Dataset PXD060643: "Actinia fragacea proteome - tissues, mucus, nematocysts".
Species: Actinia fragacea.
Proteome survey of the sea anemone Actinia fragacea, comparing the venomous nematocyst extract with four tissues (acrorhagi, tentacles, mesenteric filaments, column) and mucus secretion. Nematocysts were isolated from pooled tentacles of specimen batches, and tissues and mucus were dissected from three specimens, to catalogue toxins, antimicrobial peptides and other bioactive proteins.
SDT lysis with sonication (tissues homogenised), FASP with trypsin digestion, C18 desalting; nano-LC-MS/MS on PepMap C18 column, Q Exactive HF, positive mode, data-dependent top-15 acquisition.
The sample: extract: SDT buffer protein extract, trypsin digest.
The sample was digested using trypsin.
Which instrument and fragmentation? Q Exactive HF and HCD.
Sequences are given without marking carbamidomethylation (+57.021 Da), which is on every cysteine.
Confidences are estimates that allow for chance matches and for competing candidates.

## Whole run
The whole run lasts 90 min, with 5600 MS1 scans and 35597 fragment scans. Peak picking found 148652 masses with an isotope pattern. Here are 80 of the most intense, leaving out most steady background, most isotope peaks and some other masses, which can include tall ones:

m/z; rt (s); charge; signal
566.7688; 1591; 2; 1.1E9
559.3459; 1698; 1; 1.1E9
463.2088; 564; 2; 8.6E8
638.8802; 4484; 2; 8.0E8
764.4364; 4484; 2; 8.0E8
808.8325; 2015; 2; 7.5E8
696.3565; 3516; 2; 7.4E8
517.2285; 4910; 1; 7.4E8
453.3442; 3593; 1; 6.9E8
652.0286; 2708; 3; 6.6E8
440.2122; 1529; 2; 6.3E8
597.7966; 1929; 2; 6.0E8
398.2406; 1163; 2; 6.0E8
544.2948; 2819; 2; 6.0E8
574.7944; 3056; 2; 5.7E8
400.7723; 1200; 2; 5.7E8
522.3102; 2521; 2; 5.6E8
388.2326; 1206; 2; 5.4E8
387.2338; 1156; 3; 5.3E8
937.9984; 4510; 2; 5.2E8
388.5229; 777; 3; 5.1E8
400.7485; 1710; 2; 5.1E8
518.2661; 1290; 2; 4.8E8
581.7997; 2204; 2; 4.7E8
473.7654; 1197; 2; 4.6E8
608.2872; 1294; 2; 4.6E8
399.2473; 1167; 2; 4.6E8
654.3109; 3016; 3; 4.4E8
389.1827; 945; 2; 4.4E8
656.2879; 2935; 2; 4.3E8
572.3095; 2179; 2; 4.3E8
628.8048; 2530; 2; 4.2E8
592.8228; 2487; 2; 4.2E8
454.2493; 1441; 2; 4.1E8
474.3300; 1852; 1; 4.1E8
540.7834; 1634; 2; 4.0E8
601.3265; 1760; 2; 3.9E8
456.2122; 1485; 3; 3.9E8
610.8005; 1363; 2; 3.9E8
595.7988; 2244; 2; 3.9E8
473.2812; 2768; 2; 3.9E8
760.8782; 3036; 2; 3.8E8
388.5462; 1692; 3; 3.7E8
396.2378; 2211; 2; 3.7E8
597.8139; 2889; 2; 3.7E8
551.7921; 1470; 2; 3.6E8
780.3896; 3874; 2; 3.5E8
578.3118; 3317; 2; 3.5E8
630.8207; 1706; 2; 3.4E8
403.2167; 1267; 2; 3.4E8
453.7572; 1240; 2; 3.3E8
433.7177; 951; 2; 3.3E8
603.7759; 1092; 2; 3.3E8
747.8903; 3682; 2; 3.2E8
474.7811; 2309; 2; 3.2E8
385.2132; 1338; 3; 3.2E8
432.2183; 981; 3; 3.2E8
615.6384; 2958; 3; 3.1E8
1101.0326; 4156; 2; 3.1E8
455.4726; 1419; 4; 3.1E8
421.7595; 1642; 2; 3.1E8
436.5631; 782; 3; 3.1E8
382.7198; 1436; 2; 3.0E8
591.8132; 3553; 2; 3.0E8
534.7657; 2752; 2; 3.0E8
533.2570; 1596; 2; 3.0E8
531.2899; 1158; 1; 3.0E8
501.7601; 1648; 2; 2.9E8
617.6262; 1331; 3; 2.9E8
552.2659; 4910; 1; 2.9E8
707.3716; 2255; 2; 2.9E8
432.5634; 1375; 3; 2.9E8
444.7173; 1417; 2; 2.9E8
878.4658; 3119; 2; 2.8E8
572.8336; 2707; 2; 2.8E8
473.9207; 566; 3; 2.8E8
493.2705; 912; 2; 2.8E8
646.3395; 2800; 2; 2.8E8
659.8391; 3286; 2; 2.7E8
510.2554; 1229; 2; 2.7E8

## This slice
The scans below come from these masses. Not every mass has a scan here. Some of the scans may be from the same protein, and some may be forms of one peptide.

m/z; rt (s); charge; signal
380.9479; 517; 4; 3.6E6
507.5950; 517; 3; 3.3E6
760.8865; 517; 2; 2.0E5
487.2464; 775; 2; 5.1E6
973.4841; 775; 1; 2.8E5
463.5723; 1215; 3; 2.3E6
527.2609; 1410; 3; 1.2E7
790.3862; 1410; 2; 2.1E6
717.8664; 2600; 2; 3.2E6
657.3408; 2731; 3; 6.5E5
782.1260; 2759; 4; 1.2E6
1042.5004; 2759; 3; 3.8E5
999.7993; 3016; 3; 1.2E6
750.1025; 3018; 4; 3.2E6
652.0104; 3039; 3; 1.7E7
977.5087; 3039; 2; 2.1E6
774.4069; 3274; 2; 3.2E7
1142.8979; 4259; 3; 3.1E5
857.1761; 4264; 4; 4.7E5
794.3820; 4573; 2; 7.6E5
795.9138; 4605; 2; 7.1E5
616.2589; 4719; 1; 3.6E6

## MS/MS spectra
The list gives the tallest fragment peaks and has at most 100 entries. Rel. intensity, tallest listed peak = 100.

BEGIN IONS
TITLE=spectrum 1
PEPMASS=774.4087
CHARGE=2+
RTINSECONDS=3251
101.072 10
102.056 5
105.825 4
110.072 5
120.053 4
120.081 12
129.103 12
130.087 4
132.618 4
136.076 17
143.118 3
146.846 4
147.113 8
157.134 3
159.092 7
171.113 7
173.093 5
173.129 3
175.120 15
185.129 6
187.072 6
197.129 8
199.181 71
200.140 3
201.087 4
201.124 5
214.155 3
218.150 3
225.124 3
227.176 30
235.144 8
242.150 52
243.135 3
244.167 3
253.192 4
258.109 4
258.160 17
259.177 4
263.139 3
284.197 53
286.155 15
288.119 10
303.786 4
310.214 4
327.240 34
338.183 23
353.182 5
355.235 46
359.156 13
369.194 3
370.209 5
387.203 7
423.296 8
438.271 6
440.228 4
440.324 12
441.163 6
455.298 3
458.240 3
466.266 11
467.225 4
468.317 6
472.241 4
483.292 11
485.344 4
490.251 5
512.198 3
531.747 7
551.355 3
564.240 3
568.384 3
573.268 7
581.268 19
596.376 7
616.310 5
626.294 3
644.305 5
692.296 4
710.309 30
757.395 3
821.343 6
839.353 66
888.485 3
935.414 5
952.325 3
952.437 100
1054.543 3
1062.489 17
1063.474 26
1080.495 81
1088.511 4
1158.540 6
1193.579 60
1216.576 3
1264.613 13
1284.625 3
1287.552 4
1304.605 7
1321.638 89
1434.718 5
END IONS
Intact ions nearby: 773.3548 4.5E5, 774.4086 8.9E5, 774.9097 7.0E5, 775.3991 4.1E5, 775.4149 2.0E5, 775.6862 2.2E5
Plausible peptides:
  LLGALQLEENEYR (0.99)
Peak labels: 101.072 Imm-Q; 102.056 Imm-E; 136.076 Imm-Y; 143.118 internal LG-CO; 157.134 internal AL-CO; 171.113 internal LG; 175.120 y1; 185.129 internal AL; 199.181 a2; 214.155 internal LQ-CO; 225.124 internal LE-H2O; 227.176 b2; 242.150 internal LQ; 243.135 internal LE; 284.197 b3; 327.240 a4; 338.183 y2; 355.235 b4; 370.209 internal GALQ; 440.324 a5; 467.225 y3; 468.317 b5; 531.747 y8-H2O 2+; 564.240 y4-NH3; 568.384 a6; 581.268 y4; 596.376 b6; 692.296 y5-H2O; 710.309 y5; 821.343 y6-H2O; 839.353 y6; 935.414 y7-NH3; 952.437 y7; 1062.489 y8-H2O; 1063.474 y8-NH3; 1080.495 y8; 1193.579 y9; 1264.613 y10; 1304.605 y11-NH3; 1321.638 y11; 1434.718 y12

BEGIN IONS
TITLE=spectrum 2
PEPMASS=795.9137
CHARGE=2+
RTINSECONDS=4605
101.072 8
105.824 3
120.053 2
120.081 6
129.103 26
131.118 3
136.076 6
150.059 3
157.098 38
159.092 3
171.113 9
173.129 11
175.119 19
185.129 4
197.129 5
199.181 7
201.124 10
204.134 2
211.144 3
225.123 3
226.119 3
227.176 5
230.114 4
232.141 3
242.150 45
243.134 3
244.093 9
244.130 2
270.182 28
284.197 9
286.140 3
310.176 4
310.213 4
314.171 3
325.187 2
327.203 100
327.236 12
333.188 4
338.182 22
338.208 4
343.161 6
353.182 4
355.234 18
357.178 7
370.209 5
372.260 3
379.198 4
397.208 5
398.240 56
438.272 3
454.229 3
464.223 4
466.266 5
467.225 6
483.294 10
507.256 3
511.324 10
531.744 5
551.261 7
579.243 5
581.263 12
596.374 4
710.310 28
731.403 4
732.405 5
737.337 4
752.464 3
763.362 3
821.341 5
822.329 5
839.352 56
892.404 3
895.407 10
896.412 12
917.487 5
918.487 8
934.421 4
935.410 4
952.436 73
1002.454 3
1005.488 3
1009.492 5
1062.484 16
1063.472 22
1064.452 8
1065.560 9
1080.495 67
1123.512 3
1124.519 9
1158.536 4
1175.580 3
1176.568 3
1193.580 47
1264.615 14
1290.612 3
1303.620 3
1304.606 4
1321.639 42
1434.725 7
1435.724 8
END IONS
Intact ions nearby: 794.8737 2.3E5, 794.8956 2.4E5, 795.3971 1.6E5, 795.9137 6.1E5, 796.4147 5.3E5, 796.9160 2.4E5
Compared with scan 1, this peptide measures about 43.01 Da heavier. Shared peaks include that scan's y5, y6, y7, y8, y9, y10, y11 and y12. Moved by the same mass: scan 1's b2 to 270.182, b3 to 327.203, b4 to 398.240, b5 to 511.324.
Plausible peptides:
  [+43.0058]-LLGALQLEENEYR (0.90)
Peak labels: 101.072 Imm-Q; 129.103 a1; 136.076 Imm-Y; 157.098 b1; 171.113 internal LG; 175.119 y1; 185.129 internal AL; 225.123 internal LE-H2O; 242.150 internal LQ; 243.134 internal LE; 244.093 internal EN; 270.182 b2; 327.203 b3; 338.182 y2; 355.234 internal LQL; 370.209 internal GALQ; 398.240 b4; 467.225 y3; 511.324 b5; 531.744 y8-H2O 2+; 581.263 y4; 710.310 y5; 752.464 b7; 821.341 y6-H2O; 822.329 y6-NH3; 839.352 y6; 934.421 y7-H2O; 935.410 y7-NH3; 952.436 y7; 1062.484 y8-H2O; 1063.472 y8-NH3; 1080.495 y8; 1175.580 y9-H2O; 1193.580 y9; 1264.615 y10; 1303.620 y11-H2O; 1304.606 y11-NH3; 1321.639 y11; 1434.725 y12; 1435.724 y12 13C

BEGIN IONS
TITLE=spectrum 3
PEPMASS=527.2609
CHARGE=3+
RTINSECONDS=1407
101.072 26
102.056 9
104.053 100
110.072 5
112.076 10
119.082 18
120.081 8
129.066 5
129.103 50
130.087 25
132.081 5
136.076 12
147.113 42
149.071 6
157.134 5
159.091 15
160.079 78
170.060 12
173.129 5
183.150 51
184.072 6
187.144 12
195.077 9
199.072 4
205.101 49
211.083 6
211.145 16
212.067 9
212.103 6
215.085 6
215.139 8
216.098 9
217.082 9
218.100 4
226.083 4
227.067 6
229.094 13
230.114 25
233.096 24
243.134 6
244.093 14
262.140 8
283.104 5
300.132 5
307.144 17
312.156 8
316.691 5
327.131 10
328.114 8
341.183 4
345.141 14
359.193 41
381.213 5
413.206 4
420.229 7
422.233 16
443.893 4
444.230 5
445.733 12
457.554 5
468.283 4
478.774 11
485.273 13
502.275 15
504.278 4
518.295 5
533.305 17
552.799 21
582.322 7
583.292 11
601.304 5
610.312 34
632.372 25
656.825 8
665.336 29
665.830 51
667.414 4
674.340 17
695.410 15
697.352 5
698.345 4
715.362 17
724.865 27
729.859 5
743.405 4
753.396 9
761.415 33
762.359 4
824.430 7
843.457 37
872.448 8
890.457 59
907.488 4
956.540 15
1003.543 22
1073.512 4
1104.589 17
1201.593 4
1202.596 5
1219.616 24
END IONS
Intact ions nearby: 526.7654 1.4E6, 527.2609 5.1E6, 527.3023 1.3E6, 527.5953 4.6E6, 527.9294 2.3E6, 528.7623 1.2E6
Plausible peptides:
  MTQDTLEEVRTEK (0.99)
Peak labels: 101.072 Imm-Q; 102.056 Imm-E; 104.053 Imm-M; 129.103 y1-H2O; 130.087 y1-NH3; 147.113 y1; 187.144 internal TL-CO; 199.072 internal DT-H2O; 205.101 a2; 212.103 internal TQ-H2O; 215.085 b2-H2O; 215.139 internal TL; 216.098 internal QD-CO; 217.082 internal DT; 230.114 internal TQ; 233.096 b2; 243.134 internal LE; 244.093 internal QD; 316.691 y5 2+; 327.131 internal TQD-H2O; 345.141 internal TQD; 359.193 y3-H2O; 381.213 y6 2+; 445.733 y7 2+; 502.275 y8 2+; 533.305 y4; 552.799 y9 2+; 601.304 y10-H2O 2+; 610.312 y10 2+; 632.372 y5; 665.336 y11-H2O 2+; 665.830 y11-NH3 2+; 674.340 y11 2+; 724.865 y12 2+; 743.405 y6-H2O; 761.415 y6; 872.448 y7-H2O; 890.457 y7; 1003.543 y8; 1104.589 y9; 1202.596 y10-NH3; 1219.616 y10

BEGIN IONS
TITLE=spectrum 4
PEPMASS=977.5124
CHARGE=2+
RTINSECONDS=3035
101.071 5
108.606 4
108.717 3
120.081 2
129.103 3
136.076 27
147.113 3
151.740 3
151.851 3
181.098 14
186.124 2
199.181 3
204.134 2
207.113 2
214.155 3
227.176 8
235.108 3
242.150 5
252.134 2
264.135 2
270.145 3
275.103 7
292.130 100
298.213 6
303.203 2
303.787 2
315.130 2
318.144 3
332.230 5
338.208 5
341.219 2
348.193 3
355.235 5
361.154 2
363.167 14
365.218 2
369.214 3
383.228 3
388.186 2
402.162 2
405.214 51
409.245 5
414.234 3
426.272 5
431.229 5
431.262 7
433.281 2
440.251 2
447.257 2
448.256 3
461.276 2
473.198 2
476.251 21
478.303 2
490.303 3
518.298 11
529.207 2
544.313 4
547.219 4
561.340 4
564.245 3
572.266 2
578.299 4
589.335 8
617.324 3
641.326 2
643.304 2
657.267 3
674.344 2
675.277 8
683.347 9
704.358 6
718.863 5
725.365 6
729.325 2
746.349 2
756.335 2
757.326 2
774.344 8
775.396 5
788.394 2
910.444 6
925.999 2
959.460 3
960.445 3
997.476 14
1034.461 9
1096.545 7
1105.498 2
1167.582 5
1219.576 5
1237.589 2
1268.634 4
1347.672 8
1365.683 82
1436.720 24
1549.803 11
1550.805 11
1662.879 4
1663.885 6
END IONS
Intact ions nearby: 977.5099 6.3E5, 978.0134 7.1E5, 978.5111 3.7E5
Plausible peptides:
  YQILAPTAVSGQFMDGKK (0.98)
Peak labels: 101.071 Imm-Q; 120.081 Imm-F; 129.103 y1-H2O; 136.076 Imm-Y; 147.113 y1; 186.124 internal GK; 199.181 internal IL-CO; 214.155 internal QI-CO; 227.176 internal IL; 242.150 internal QI; 252.134 internal APT-H2O; 264.135 a2; 270.145 internal APT; 275.103 b2-NH3; 292.130 b2; 298.213 internal ILA; 332.230 y3; 355.235 internal QIL; 369.214 internal PTAV; 383.228 internal LAPT; 388.186 b3-NH3; 405.214 b3; 426.272 internal QILA; 447.257 y4; 490.303 a4; 518.298 b4; 561.340 a5; 578.299 y5; 589.335 b5; 674.344 y13-H2O 2+; 683.347 y13 2+; 718.863 y14 2+; 725.365 y6; 910.444 y8; 997.476 y9; 1096.545 y10; 1167.582 y11; 1268.634 y12; 1347.672 y13-H2O; 1365.683 y13; 1436.720 y14; 1549.803 y15; 1550.805 y15 13C; 1662.879 y16; 1663.885 y16 13C

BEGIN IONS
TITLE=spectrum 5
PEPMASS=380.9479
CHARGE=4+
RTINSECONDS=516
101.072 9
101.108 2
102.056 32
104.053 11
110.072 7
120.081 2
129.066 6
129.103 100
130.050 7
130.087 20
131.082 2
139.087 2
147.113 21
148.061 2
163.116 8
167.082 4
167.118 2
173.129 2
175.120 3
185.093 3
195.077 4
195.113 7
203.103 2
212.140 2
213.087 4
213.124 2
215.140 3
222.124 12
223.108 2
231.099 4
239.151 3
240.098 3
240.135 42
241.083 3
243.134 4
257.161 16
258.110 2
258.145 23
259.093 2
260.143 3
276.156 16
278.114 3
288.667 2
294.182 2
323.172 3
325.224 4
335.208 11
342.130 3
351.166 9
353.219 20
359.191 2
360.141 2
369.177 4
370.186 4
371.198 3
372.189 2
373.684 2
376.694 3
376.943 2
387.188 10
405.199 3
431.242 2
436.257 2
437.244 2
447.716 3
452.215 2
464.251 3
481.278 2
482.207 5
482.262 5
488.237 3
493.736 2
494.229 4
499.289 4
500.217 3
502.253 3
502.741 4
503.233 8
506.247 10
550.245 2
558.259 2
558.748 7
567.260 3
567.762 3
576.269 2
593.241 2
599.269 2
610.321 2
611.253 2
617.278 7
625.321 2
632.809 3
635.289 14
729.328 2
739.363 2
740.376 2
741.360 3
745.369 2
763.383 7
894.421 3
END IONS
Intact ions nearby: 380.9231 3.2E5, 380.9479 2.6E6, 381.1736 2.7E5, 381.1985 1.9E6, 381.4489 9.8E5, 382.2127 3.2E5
Plausible peptides:
  QKIEQMKETEEK (0.99)
Peak labels: 101.072 a1; 101.108 Imm-K; 102.056 Imm-E; 104.053 Imm-M; 129.103 y1-H2O; 130.087 y1-NH3; 147.113 y1; 203.103 y3 2+; 213.087 internal ET-H2O; 215.140 internal IE-CO; 231.099 internal ET; 239.151 b2-H2O; 240.098 internal EQ-H2O; 240.135 b2-NH3; 241.083 internal EE-H2O; 243.134 internal IE; 257.161 b2; 258.110 internal EQ; 258.145 y2-H2O; 259.093 internal EE; 260.143 internal MK; 276.156 y2; 342.130 internal ETE-H2O; 353.219 b3-NH3; 359.191 internal KET; 360.141 internal ETE; 373.684 y6-NH3 2+; 376.694 parent-NH3 4+; 376.943 parent-NH3 4+ 13C; 387.188 y3-H2O; 405.199 y3; 447.716 y7 2+; 481.278 b4-H2O; 482.262 b4-NH3; 488.237 y4-H2O; 499.289 b4; 502.741 y8-H2O 2+; 503.233 y8-NH3 2+; 506.247 y4; 567.260 y9-H2O 2+; 567.762 y9-H2O 2+ 13C; 576.269 y9 2+; 610.321 b5-NH3; 617.278 y5-H2O; 632.809 y10 2+; 635.289 y5; 740.376 b6-H2O; 741.360 b6-NH3; 745.369 y6-H2O; 763.383 y6; 894.421 y7

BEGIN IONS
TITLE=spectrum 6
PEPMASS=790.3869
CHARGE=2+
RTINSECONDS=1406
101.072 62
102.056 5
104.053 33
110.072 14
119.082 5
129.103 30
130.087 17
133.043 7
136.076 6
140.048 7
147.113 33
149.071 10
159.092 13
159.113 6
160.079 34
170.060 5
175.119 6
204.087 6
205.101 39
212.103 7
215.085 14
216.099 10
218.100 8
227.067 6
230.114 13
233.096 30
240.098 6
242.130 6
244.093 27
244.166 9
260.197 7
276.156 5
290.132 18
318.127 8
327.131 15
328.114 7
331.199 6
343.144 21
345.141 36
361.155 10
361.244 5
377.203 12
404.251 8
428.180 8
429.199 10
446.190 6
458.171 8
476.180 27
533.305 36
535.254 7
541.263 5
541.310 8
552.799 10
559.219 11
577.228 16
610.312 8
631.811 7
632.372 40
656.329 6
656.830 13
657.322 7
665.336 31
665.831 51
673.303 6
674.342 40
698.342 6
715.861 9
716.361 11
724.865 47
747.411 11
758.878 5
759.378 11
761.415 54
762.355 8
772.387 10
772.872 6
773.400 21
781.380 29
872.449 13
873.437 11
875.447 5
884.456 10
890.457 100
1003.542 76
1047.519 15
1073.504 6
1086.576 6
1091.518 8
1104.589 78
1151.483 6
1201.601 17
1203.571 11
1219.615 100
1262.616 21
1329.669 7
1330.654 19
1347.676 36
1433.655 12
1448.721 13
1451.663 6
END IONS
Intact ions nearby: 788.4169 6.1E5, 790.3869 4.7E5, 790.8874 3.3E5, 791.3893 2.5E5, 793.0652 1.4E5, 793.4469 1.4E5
The same neutral mass as scan 3, in a different charge state and at about the same time. Shared peaks include scan 3's y7, y8, y9, y9 2+, y10, y10 2+, y11 2+ and y12 2+.
Plausible peptides:
  MTQDTLEEVRTEK (0.99)
Peak labels: 101.072 Imm-Q; 102.056 Imm-E; 104.053 Imm-M; 129.103 y1-H2O; 130.087 y1-NH3; 147.113 y1; 205.101 a2; 212.103 internal TQ-H2O; 215.085 b2-H2O; 216.099 internal QD-CO; 230.114 internal TQ; 233.096 b2; 244.093 internal QD; 276.156 y2; 327.131 internal TQD-H2O; 343.144 b3-H2O; 345.141 internal TQD; 361.155 b3; 377.203 y3; 446.190 internal TQDT; 458.171 b4-H2O; 476.180 b4; 533.305 y4; 552.799 y9 2+; 559.219 b5-H2O; 577.228 b5; 610.312 y10 2+; 632.372 y5; 665.336 y11-H2O 2+; 665.831 y11-NH3 2+; 674.342 y11 2+; 715.861 y12-H2O 2+; 716.361 y12-H2O 2+ 13C; 724.865 y12 2+; 761.415 y6; 781.380 parent-H2O 2+; 872.449 y7-H2O; 873.437 y7-NH3; 890.457 y7; 1003.542 y8; 1086.576 y9-H2O; 1104.589 y9; 1201.601 y10-H2O; 1203.571 b10; 1219.615 y10; 1329.669 y11-H2O; 1330.654 y11-NH3; 1347.676 y11; 1433.655 b12; 1448.721 y12

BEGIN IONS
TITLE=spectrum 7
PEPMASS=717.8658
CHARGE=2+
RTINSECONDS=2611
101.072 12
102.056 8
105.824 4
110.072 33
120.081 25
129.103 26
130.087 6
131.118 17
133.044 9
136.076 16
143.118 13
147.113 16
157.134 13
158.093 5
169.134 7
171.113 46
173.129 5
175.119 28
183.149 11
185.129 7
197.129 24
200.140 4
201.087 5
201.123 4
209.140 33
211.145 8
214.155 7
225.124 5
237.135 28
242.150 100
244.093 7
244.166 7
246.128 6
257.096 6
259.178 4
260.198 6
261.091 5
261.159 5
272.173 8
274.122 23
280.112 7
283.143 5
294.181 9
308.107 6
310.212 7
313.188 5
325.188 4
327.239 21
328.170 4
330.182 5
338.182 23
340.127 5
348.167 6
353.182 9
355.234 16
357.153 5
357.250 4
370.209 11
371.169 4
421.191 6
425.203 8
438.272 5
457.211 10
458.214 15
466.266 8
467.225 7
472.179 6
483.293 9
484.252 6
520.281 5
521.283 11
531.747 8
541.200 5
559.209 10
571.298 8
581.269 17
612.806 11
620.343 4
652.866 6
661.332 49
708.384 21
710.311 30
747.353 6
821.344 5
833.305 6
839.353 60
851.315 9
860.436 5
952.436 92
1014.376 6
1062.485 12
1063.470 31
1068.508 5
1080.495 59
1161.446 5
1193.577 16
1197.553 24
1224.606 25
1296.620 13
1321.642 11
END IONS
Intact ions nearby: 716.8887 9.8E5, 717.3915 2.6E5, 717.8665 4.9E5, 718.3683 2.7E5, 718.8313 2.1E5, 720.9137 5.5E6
Relative to scan 1, this peptide measures about 113.09 Da lighter. Shared peaks include scan 1's y3, y4, y5, y6, y7, y8, y9 and y11. Shifted by that mass: scan 1's b3 to 171.113 (b2 here), b4 to 242.150 (b3 here), b5 to 355.234 (b4 here), b6 to 483.293 (b5 here).
Plausible peptides:
  LGALQLEENEYR (0.99)
Peak labels: 101.072 Imm-Q; 102.056 Imm-E; 136.076 Imm-Y; 143.118 a2; 157.134 internal AL-CO; 158.093 y1-NH3; 171.113 b2; 175.119 y1; 185.129 internal AL; 214.155 a3; 242.150 b3; 244.093 internal EN; 313.188 internal ALQ; 327.239 a4; 338.182 y2; 355.234 b4; 370.209 internal GALQ; 466.266 b5-NH3; 467.225 y3; 483.293 b5; 531.747 y8-H2O 2+; 581.269 y4; 710.311 y5; 821.344 y6-H2O; 839.353 y6; 952.436 y7; 1062.485 y8-H2O; 1063.470 y8-NH3; 1080.495 y8; 1193.577 y9; 1321.642 y11

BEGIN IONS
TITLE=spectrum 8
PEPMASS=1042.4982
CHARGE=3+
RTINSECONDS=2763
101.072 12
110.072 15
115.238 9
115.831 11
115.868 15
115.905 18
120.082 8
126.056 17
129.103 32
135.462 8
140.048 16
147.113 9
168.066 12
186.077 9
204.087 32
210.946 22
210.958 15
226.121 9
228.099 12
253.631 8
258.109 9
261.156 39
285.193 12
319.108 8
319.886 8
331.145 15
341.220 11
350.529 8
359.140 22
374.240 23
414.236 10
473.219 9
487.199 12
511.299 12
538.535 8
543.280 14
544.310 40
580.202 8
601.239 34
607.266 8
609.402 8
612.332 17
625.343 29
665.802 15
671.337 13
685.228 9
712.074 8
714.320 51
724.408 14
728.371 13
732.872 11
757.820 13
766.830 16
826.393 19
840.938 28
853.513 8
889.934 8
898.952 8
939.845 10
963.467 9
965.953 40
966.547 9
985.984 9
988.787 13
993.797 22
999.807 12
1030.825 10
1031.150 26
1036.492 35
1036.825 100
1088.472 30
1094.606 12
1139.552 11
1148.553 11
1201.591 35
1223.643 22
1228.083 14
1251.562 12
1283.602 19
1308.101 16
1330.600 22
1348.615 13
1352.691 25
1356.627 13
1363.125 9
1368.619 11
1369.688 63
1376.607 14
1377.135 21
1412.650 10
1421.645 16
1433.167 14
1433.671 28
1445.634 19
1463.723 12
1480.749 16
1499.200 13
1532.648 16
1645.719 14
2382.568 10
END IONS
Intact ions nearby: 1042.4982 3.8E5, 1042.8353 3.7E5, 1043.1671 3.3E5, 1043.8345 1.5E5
Plausible peptides:
  KGVEEQCQELEDSLQEEQNKVNHLNK (0.99)
Peak labels: 101.072 Imm-Q; 110.072 Imm-H; 129.103 y1-H2O; 147.113 y1; 258.109 internal EQ; 261.156 y2; 285.193 b3; 374.240 y3; 414.236 b4; 511.299 y4; 543.280 b5; 612.332 y10 2+; 625.343 y5; 665.802 b11 2+; 671.337 b6; 724.408 y6; 757.820 b13-H2O 2+; 766.830 b13 2+; 840.938 y14 2+; 889.934 y15-NH3 2+; 966.547 y8; 999.807 y25 3+; 1036.492 parent-H2O 3+; 1036.825 parent-NH3 3+; 1088.472 b9; 1094.606 y9; 1139.552 y19-NH3 2+; 1223.643 y10; 1228.083 y20 2+; 1283.602 y21-NH3 2+; 1308.101 b22 2+; 1330.600 b11; 1352.691 y11; 1356.627 y22 2+; 1412.650 y23-NH3 2+; 1433.167 b24 2+; 1433.671 b24 2+ 13C; 1445.634 b12; 1463.723 y12-NH3; 1480.749 y12; 1499.200 y25 2+; 1532.648 b13; 1645.719 b14

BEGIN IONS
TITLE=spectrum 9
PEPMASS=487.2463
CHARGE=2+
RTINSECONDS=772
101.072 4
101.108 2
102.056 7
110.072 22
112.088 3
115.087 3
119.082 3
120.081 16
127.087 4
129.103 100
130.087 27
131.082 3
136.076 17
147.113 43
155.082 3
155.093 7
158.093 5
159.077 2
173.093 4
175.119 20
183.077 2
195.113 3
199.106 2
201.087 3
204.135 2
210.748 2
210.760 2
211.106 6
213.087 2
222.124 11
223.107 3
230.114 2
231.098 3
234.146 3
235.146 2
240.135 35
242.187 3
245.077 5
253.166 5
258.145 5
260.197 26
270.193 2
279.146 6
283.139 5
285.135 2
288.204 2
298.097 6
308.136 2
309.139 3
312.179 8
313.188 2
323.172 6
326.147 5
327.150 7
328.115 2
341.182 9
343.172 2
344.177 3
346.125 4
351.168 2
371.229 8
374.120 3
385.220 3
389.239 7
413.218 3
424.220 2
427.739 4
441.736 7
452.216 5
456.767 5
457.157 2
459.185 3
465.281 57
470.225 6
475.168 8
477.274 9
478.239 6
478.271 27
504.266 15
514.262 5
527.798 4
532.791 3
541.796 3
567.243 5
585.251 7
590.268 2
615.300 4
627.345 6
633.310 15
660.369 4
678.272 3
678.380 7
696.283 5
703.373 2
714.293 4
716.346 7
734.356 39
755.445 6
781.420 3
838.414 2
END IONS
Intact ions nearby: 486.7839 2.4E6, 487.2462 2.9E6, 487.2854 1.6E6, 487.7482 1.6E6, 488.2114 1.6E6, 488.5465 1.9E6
Plausible peptides:
  [-17.0265]-QKTEDELK (0.99)
Peak labels: 101.072 Imm-Q; 101.108 Imm-K; 102.056 Imm-E; 129.103 y1-H2O; 130.087 y1-NH3; 147.113 y1; 222.124 b2-H2O; 223.107 b2-NH3; 240.135 b2; 242.187 y2-H2O; 260.197 y2; 313.188 a3; 323.172 b3-H2O; 328.115 internal TED-H2O; 341.182 b3; 346.125 internal TED; 371.229 y3-H2O; 374.120 internal EDE; 389.239 y3; 452.216 b4-H2O; 470.225 b4; 475.168 internal TEDE; 478.239 parent-H2O 2+; 504.266 y4; 567.243 b5-H2O; 585.251 b5; 615.300 y5-H2O; 633.310 y5; 696.283 b6-H2O; 714.293 b6; 716.346 y6-H2O; 734.356 y6

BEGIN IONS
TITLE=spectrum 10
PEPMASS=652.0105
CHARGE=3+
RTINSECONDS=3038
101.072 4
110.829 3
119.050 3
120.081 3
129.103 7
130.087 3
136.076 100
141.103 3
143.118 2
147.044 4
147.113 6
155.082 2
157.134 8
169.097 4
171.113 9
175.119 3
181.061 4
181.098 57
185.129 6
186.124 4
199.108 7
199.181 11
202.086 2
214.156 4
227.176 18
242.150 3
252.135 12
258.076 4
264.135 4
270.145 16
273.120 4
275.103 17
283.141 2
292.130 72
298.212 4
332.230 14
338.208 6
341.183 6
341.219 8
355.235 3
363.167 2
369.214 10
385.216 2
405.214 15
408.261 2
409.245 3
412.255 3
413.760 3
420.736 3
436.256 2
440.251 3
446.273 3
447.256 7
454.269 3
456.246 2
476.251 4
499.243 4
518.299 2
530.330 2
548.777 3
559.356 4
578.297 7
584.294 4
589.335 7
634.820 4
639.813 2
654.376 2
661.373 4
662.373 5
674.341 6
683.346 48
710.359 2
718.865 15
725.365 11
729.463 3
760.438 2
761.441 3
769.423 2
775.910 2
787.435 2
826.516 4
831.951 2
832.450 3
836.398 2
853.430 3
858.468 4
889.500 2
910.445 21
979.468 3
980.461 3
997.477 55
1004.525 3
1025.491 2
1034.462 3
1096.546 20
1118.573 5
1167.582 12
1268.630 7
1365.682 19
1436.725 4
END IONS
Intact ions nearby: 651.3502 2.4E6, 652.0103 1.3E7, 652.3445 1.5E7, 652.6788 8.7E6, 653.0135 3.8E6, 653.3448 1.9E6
The same neutral mass as scan 4, in a different charge state and at about the same time. Recurring here: that scan's y9, y10, y11, y12, y13, y13 2+, y14 and y14 2+.
Plausible peptides:
  YQILAPTAVSGQFMDGKK (0.99)
Peak labels: 101.072 Imm-Q; 120.081 Imm-F; 129.103 y1-H2O; 130.087 y1-NH3; 136.076 Imm-Y; 141.103 internal AP-CO; 143.118 internal AV-CO; 147.113 y1; 157.134 internal LA-CO; 169.097 internal AP; 171.113 internal AV; 181.098 internal PT-H2O; 185.129 internal LA; 186.124 internal GK; 199.108 internal PT; 199.181 internal IL-CO; 214.156 internal QI-CO; 227.176 internal IL; 242.150 internal QI; 252.135 internal APT-H2O; 264.135 a2; 270.145 internal APT; 273.120 internal SGQ; 275.103 b2-NH3; 292.130 b2; 298.212 internal ILA; 332.230 y3; 341.183 internal APTA; 355.235 internal QIL; 369.214 internal PTAV; 405.214 b3; 447.256 y4; 456.246 internal PTAVS; 499.243 y9 2+; 518.299 b4; 548.777 y10 2+; 578.297 y5; 584.294 y11 2+; 589.335 b5; 634.820 y12 2+; 674.341 y13-H2O 2+; 683.346 y13 2+; 718.865 y14 2+; 725.365 y6; 769.423 b7-H2O; 787.435 b7; 831.951 y16 2+; 832.450 y16 2+ 13C; 836.398 y7-NH3; 853.430 y7; 858.468 b8; 910.445 y8; 979.468 y9-H2O; 997.477 y9; 1096.546 y10; 1167.582 y11; 1268.630 y12; 1365.682 y13; 1436.725 y14

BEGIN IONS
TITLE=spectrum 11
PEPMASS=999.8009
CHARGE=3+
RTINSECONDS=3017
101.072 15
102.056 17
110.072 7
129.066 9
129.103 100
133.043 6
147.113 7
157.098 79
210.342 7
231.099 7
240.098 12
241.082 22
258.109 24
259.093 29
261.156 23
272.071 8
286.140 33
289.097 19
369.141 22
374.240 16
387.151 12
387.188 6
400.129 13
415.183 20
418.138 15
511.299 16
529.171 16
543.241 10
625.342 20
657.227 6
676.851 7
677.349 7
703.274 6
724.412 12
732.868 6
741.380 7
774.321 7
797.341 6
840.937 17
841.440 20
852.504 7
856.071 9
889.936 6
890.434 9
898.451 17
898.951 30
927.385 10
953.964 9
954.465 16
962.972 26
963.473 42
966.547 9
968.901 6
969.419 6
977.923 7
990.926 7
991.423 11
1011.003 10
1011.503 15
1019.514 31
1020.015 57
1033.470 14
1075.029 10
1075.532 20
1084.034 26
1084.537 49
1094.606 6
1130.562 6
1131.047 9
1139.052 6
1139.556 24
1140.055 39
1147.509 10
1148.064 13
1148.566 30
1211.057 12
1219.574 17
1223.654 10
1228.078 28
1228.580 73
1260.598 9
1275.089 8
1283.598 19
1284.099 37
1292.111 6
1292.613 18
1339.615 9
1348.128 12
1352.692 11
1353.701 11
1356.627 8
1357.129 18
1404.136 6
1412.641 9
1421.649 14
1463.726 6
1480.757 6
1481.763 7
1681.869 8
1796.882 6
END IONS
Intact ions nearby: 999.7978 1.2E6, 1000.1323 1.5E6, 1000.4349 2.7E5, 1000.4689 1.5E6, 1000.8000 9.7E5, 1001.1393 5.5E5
Against scan 8, this peptide measures about 128.09 Da lighter. The peaks in common include that scan's y8, y9, y10, y11, y12, y14 2+, y20 2+ and y22 2+. Shifted by that mass: that scan's b3 to 157.098 (b2 here), b4 to 286.140 (b3 here), b5 to 415.183 (b4 here), b6 to 543.241 (b5 here).
Plausible peptides:
  GVEEQCQELEDSLQEEQNKVNHLNK (0.99)
Peak labels: 101.072 Imm-Q; 102.056 Imm-E; 110.072 Imm-H; 129.103 a2; 133.043 Imm-C(cam); 147.113 y1; 157.098 b2; 231.099 internal EE-CO; 240.098 internal EQ-H2O; 241.082 internal EE-H2O; 258.109 internal EQ; 259.093 internal EE; 261.156 y2; 286.140 b3; 289.097 internal QC; 369.141 internal EEQ-H2O; 374.240 y3; 387.151 internal EEQ; 387.188 a4; 400.129 internal EQC-H2O; 415.183 b4; 418.138 internal EQC; 511.299 y4; 543.241 b5; 625.342 y5; 676.851 y11 2+; 677.349 y11 2+ 13C; 703.274 b6; 724.412 y6; 840.937 y14 2+; 841.440 y14 2+ 13C; 852.504 y7; 889.936 y15-NH3 2+; 890.434 y15-NH3 2+ 13C; 898.451 y15 2+; 898.951 y15 2+ 13C; 953.964 y16-H2O 2+; 954.465 y16-NH3 2+; 962.972 y16 2+; 963.473 y16 2+ 13C; 966.547 y8; 1011.003 y17-NH3 2+; 1011.503 y17-NH3 2+ 13C; 1019.514 y17 2+; 1020.015 y17 2+ 13C; 1075.029 y18-H2O 2+; 1075.532 y18-H2O 2+ 13C; 1084.034 y18 2+; 1084.537 y18 2+ 13C; 1094.606 y9; 1139.052 y19-H2O 2+; 1139.556 y19-NH3 2+; 1140.055 y19-NH3 2+ 13C; 1148.064 y19 2+; 1148.566 y19 2+ 13C; 1219.574 y20-NH3 2+; 1223.654 y10; 1228.078 y20 2+; 1228.580 y20 2+ 13C; 1283.598 y21-NH3 2+; 1284.099 y21-NH3 2+ 13C; 1292.111 y21 2+; 1348.128 y22-NH3 2+; 1352.692 y11; 1353.701 y11 13C; 1356.627 y22 2+; 1357.129 y22 2+ 13C; 1412.641 y23-NH3 2+; 1463.726 y12-NH3; 1480.757 y12; 1481.763 y12 13C

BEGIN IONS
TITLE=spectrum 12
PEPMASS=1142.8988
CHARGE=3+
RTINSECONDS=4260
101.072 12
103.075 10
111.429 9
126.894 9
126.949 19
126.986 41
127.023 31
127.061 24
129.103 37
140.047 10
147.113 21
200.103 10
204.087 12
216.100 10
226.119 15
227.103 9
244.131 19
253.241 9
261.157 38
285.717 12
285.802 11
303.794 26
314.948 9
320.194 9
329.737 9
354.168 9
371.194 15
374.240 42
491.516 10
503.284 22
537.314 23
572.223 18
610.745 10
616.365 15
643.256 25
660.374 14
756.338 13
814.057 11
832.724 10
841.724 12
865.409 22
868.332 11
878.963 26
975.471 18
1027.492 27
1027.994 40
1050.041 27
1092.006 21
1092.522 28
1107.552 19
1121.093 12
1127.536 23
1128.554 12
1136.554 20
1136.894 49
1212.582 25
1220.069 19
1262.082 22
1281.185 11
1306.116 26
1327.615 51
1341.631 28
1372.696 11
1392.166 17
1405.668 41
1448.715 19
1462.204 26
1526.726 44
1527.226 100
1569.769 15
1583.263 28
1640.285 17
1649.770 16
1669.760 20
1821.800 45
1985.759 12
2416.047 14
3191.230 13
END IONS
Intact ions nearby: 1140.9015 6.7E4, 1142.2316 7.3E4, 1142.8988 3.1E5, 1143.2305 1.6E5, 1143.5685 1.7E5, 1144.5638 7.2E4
Plausible peptides:
  ARQELEQELDDLNDRLDEAGGATAAQLELNK picked at isotope +1 (0.90)
Peak labels: 101.072 Imm-Q; 129.103 y1-H2O; 147.113 y1; 200.103 internal AQ; 244.131 y2-NH3; 261.157 y2; 371.194 internal QEL; 374.240 y3; 503.284 y4; 616.365 y5; 878.963 y17 2+; 1027.492 b17 2+; 1027.994 b17 2+ 13C; 1050.041 y20 2+; 1092.006 b18 2+; 1107.552 y21 2+; 1127.536 b19 2+; 1136.554 parent-H2O 3+; 1136.894 parent-NH3 3+; 1212.582 b10; 1220.069 b22 2+; 1262.082 b23-NH3 2+; 1306.116 b24 2+; 1327.615 b11; 1341.631 b25 2+; 1372.696 y14; 1405.668 b26 2+; 1462.204 b27 2+; 1526.726 b28 2+; 1527.226 y28-NH3 2+; 1583.263 b29 2+; 1640.285 b30 2+; 1669.760 b14

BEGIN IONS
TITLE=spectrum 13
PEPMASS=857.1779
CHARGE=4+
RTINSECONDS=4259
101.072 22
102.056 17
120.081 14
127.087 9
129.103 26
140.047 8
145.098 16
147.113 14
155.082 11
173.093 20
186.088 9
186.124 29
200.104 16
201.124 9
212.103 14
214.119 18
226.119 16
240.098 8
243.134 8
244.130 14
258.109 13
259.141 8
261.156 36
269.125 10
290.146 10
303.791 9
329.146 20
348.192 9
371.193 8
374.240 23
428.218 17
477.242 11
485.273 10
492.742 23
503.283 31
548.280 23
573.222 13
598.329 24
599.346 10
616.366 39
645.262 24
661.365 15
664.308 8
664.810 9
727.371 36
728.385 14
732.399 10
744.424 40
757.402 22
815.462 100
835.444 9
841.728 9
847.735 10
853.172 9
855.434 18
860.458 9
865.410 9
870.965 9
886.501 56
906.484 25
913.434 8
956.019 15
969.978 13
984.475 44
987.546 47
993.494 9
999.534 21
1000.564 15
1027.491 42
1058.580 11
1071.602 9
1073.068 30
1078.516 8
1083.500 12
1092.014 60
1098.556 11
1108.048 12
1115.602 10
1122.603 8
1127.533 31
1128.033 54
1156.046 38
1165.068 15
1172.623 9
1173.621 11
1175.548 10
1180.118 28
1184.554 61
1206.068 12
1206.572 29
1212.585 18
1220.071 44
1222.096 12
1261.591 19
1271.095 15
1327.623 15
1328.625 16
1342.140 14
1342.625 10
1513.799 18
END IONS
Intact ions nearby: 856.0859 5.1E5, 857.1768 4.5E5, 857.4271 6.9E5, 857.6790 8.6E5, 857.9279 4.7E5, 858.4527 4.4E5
Plausible peptides:
  ARQELEQELDDLNDRLDEAGGATAAQLELNK (0.99)
Peak labels: 101.072 Imm-Q; 102.056 Imm-E; 129.103 y1-H2O; 145.098 internal AT-CO; 147.113 y1; 155.082 internal AT-H2O; 173.093 internal AT; 186.088 internal AGG; 200.104 internal AQ; 240.098 internal QE-H2O; 243.134 internal EL; 244.130 y2-NH3; 258.109 internal QE; 261.156 y2; 371.193 internal QEL; 374.240 y3; 428.218 b7 2+; 485.273 y4-H2O; 492.742 b8 2+; 503.283 y4; 598.329 b5; 599.346 y5-NH3; 616.366 y5; 664.308 b11 2+; 664.810 b11 2+ 13C; 727.371 b6; 744.424 y6; 815.462 y7; 855.434 b7; 886.501 y8; 913.434 b15 2+; 969.978 b16 2+; 984.475 b8; 987.546 y9; 993.494 y19 2+; 1027.491 b17 2+; 1058.580 y10; 1083.500 b18-NH3 2+; 1092.014 b18 2+; 1098.556 y21-H2O 2+; 1115.602 y11; 1127.533 b19 2+; 1128.033 b19 2+ 13C; 1156.046 b20 2+; 1165.068 y22 2+; 1172.623 y12; 1173.621 y12 13C; 1175.548 b21-H2O 2+; 1184.554 b21 2+; 1212.585 b10; 1220.071 b22 2+; 1261.591 b23-H2O 2+; 1327.623 b11; 1328.625 b11 13C

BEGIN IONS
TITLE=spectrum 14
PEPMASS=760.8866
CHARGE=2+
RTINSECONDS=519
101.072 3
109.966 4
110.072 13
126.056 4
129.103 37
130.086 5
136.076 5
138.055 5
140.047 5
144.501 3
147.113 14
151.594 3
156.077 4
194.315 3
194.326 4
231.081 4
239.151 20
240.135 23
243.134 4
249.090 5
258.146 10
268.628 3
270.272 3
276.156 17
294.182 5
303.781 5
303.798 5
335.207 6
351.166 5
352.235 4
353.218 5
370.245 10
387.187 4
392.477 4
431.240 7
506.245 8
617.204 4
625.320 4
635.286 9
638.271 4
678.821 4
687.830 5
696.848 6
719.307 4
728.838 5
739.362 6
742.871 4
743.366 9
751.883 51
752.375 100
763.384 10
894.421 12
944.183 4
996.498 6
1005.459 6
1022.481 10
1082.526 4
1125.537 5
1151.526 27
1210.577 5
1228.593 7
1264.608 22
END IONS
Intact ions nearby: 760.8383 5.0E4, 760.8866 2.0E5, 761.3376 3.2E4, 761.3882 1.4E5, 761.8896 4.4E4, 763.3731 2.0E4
Same neutral mass as scan 5, in a different charge state and at about the same time. Shared peaks include scan 5's y1, y2, y4, y5, y6 and y7.
Plausible peptides:
  QKIEQMKETEEK (0.99)
Peak labels: 101.072 a1; 129.103 y1-H2O; 130.086 y1-NH3; 147.113 y1; 239.151 b2-H2O; 240.135 b2-NH3; 243.134 internal IE; 258.146 y2-H2O; 276.156 y2; 352.235 b3-H2O; 353.218 b3-NH3; 370.245 b3; 387.187 y3-H2O; 506.245 y4; 635.286 y5; 678.821 b11-H2O 2+; 687.830 b11 2+; 696.848 y11 2+; 751.883 parent-H2O 2+; 752.375 parent-NH3 2+; 763.384 y6; 894.421 y7; 1005.459 y8-NH3; 1022.481 y8; 1151.526 y9; 1228.593 b10-NH3; 1264.608 y10

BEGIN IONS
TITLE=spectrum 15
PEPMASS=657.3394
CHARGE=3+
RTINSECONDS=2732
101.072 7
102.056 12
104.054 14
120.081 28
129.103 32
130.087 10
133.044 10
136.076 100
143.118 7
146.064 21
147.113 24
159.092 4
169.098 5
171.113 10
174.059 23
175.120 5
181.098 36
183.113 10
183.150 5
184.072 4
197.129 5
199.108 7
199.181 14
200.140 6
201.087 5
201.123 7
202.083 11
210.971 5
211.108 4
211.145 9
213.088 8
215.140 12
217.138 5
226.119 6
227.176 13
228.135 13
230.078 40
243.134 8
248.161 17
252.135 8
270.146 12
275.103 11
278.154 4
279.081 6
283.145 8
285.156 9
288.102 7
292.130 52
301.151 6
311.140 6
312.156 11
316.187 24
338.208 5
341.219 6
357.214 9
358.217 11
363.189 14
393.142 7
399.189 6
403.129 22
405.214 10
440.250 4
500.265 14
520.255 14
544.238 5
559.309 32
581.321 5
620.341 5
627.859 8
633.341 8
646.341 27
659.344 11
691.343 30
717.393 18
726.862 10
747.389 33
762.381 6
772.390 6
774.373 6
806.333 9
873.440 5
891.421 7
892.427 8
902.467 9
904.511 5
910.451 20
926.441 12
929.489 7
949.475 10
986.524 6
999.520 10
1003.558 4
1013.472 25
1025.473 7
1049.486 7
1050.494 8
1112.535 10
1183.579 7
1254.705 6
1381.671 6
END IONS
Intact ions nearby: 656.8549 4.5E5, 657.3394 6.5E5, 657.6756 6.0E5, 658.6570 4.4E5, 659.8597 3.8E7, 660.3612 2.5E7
Against scan 4, the neutral mass is about 15.99 Da heavier. The peaks in common include scan 4's b2, b3 and y1. Shifted by that mass: scan 4's y8 to 926.441, y9 to 1013.472, y10 to 1112.535, y11 to 1183.579, y13 to 1381.671.
Plausible peptides:
  YQILAPTAVSGQFM[+15.9949]DGKK (0.99)
Peak labels: 101.072 Imm-Q; 104.054 Imm-M; 120.081 Imm-F; 129.103 y1-H2O; 130.087 y1-NH3; 136.076 Imm-Y; 147.113 y1; 252.135 internal APT-H2O; 270.146 internal APT; 275.103 b2-NH3; 292.130 b2; 301.151 internal DGK; 405.214 b3; 659.344 y13-CH4SO 2+; 691.343 y13 2+; 726.862 y14 2+; 926.441 y8; 949.475 y9-CH4SO; 1013.472 y9; 1112.535 y10; 1183.579 y11; 1381.671 y13

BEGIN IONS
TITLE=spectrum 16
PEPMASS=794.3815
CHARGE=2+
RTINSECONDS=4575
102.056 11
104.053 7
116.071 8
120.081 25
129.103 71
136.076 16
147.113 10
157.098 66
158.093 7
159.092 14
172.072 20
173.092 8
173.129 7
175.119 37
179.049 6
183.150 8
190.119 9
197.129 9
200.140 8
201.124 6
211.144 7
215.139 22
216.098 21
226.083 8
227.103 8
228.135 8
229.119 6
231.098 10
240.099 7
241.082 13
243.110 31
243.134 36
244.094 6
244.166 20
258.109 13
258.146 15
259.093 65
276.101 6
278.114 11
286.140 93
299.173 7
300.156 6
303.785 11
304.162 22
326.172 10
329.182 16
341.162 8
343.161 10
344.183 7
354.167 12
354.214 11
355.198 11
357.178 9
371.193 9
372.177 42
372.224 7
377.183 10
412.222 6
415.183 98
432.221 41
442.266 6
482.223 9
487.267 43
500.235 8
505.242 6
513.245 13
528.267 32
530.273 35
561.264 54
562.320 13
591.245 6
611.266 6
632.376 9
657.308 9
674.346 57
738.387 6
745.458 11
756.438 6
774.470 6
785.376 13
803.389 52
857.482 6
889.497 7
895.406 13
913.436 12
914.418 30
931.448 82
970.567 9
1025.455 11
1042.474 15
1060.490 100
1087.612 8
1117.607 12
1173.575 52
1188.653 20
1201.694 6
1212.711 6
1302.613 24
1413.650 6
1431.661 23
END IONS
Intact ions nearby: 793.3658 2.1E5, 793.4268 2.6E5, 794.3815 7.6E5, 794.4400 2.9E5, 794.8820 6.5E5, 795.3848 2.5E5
Plausible peptides:
  [+43.0058]-IEELEQELEQER (0.90)
Peak labels: 102.056 Imm-E; 129.103 a1; 157.098 b1; 158.093 y1-NH3; 175.119 y1; 215.139 internal EL-CO; 231.098 internal EE-CO; 240.099 internal EQ-H2O; 241.082 internal EE-H2O; 243.134 internal EL; 258.109 internal EQ; 258.146 a2; 259.093 internal EE; 286.140 b2; 304.162 y2; 354.167 internal EEL-H2O; 371.193 internal LEQ; 372.177 internal EEL; 415.183 b3; 432.221 y3; 500.235 internal ELEQ; 528.267 b4; 561.264 y4; 657.308 b5; 674.346 y5; 785.376 b6; 803.389 y6; 913.436 y7-H2O; 914.418 b7; 931.448 y7; 1042.474 y8-H2O; 1060.490 y8; 1173.575 y9; 1302.613 y10; 1413.650 b11; 1431.661 y11

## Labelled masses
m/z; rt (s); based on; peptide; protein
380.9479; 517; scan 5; QKIEQMKETEEK; Myosin heavy chain, striated muscle-like isoform X1 (A0A6P8IE54)
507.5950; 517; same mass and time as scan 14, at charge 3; QKIEQMKETEEK; Myosin heavy chain, striated muscle-like isoform X1 (A0A6P8IE54)
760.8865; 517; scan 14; QKIEQMKETEEK; Myosin heavy chain, striated muscle-like isoform X1 (A0A6P8IE54)
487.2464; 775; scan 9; [-17.0265]-QKTEDELK; Myosin heavy chain, striated muscle-like isoform X1 (A0A6P8IE54)
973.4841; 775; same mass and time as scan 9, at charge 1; [-17.0265]-QKTEDELK; Myosin heavy chain, striated muscle-like isoform X1 (A0A6P8IE54)
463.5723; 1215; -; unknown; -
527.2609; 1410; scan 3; MTQDTLEEVRTEK; Myosin heavy chain, striated muscle-like isoform X1 (A0A6P8IE54)
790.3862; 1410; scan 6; MTQDTLEEVRTEK; Myosin heavy chain, striated muscle-like isoform X1 (A0A6P8IE54)
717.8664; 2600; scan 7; LGALQLEENEYR; Myosin heavy chain, striated muscle-like isoform X1 (A0A6P8IE54)
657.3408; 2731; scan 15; YQILAPTAVSGQFM[+15.9949]DGKK; Myosin heavy chain, striated muscle-like isoform X1 (A0A6P8IE54)
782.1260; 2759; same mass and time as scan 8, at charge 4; KGVEEQCQELEDSLQEEQNKVNHLNK; Myosin heavy chain, striated muscle-like isoform X1 (A0A6P8IE54)
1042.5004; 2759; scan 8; KGVEEQCQELEDSLQEEQNKVNHLNK; Myosin heavy chain, striated muscle-like isoform X1 (A0A6P8IE54)
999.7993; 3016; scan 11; GVEEQCQELEDSLQEEQNKVNHLNK; Myosin heavy chain, striated muscle-like isoform X1 (A0A6P8IE54)
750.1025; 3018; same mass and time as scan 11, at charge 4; GVEEQCQELEDSLQEEQNKVNHLNK; Myosin heavy chain, striated muscle-like isoform X1 (A0A6P8IE54)
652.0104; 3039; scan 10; YQILAPTAVSGQFMDGKK; Myosin heavy chain, striated muscle-like isoform X1 (A0A6P8IE54)
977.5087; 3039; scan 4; YQILAPTAVSGQFMDGKK; Myosin heavy chain, striated muscle-like isoform X1 (A0A6P8IE54)
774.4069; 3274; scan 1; LLGALQLEENEYR; Myosin heavy chain, striated muscle-like isoform X1 (A0A6P8IE54)
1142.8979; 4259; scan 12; ARQELEQELDDLNDRLDEAGGATAAQLELNK picked at isotope +1; Myosin heavy chain, striated muscle-like isoform X1 (A0A6P8IE54)
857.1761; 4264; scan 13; ARQELEQELDDLNDRLDEAGGATAAQLELNK; Myosin heavy chain, striated muscle-like isoform X1 (A0A6P8IE54)
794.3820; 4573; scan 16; [+43.0058]-IEELEQELEQER; Myosin heavy chain, striated muscle-like isoform X1 (A0A6P8IE54)
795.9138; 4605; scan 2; [+43.0058]-LLGALQLEENEYR; Myosin heavy chain, striated muscle-like isoform X1 (A0A6P8IE54)
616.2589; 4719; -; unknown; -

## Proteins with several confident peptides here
- Scans 1, 2, 3, 4, 5, 6, 7, 8, 9, 10, 11, 12, 13, 14, 15 and 16: 10 peptides of Myosin heavy chain, striated muscle-like isoform X1 (LOC116299520, A0A6P8IE54, Actinia tenebrosa). These scans cover residues 713-730, 735-747, 841-852, 987-1012, 1051-1071, 1105-1116 and 1125-1155 of its 1948 residues.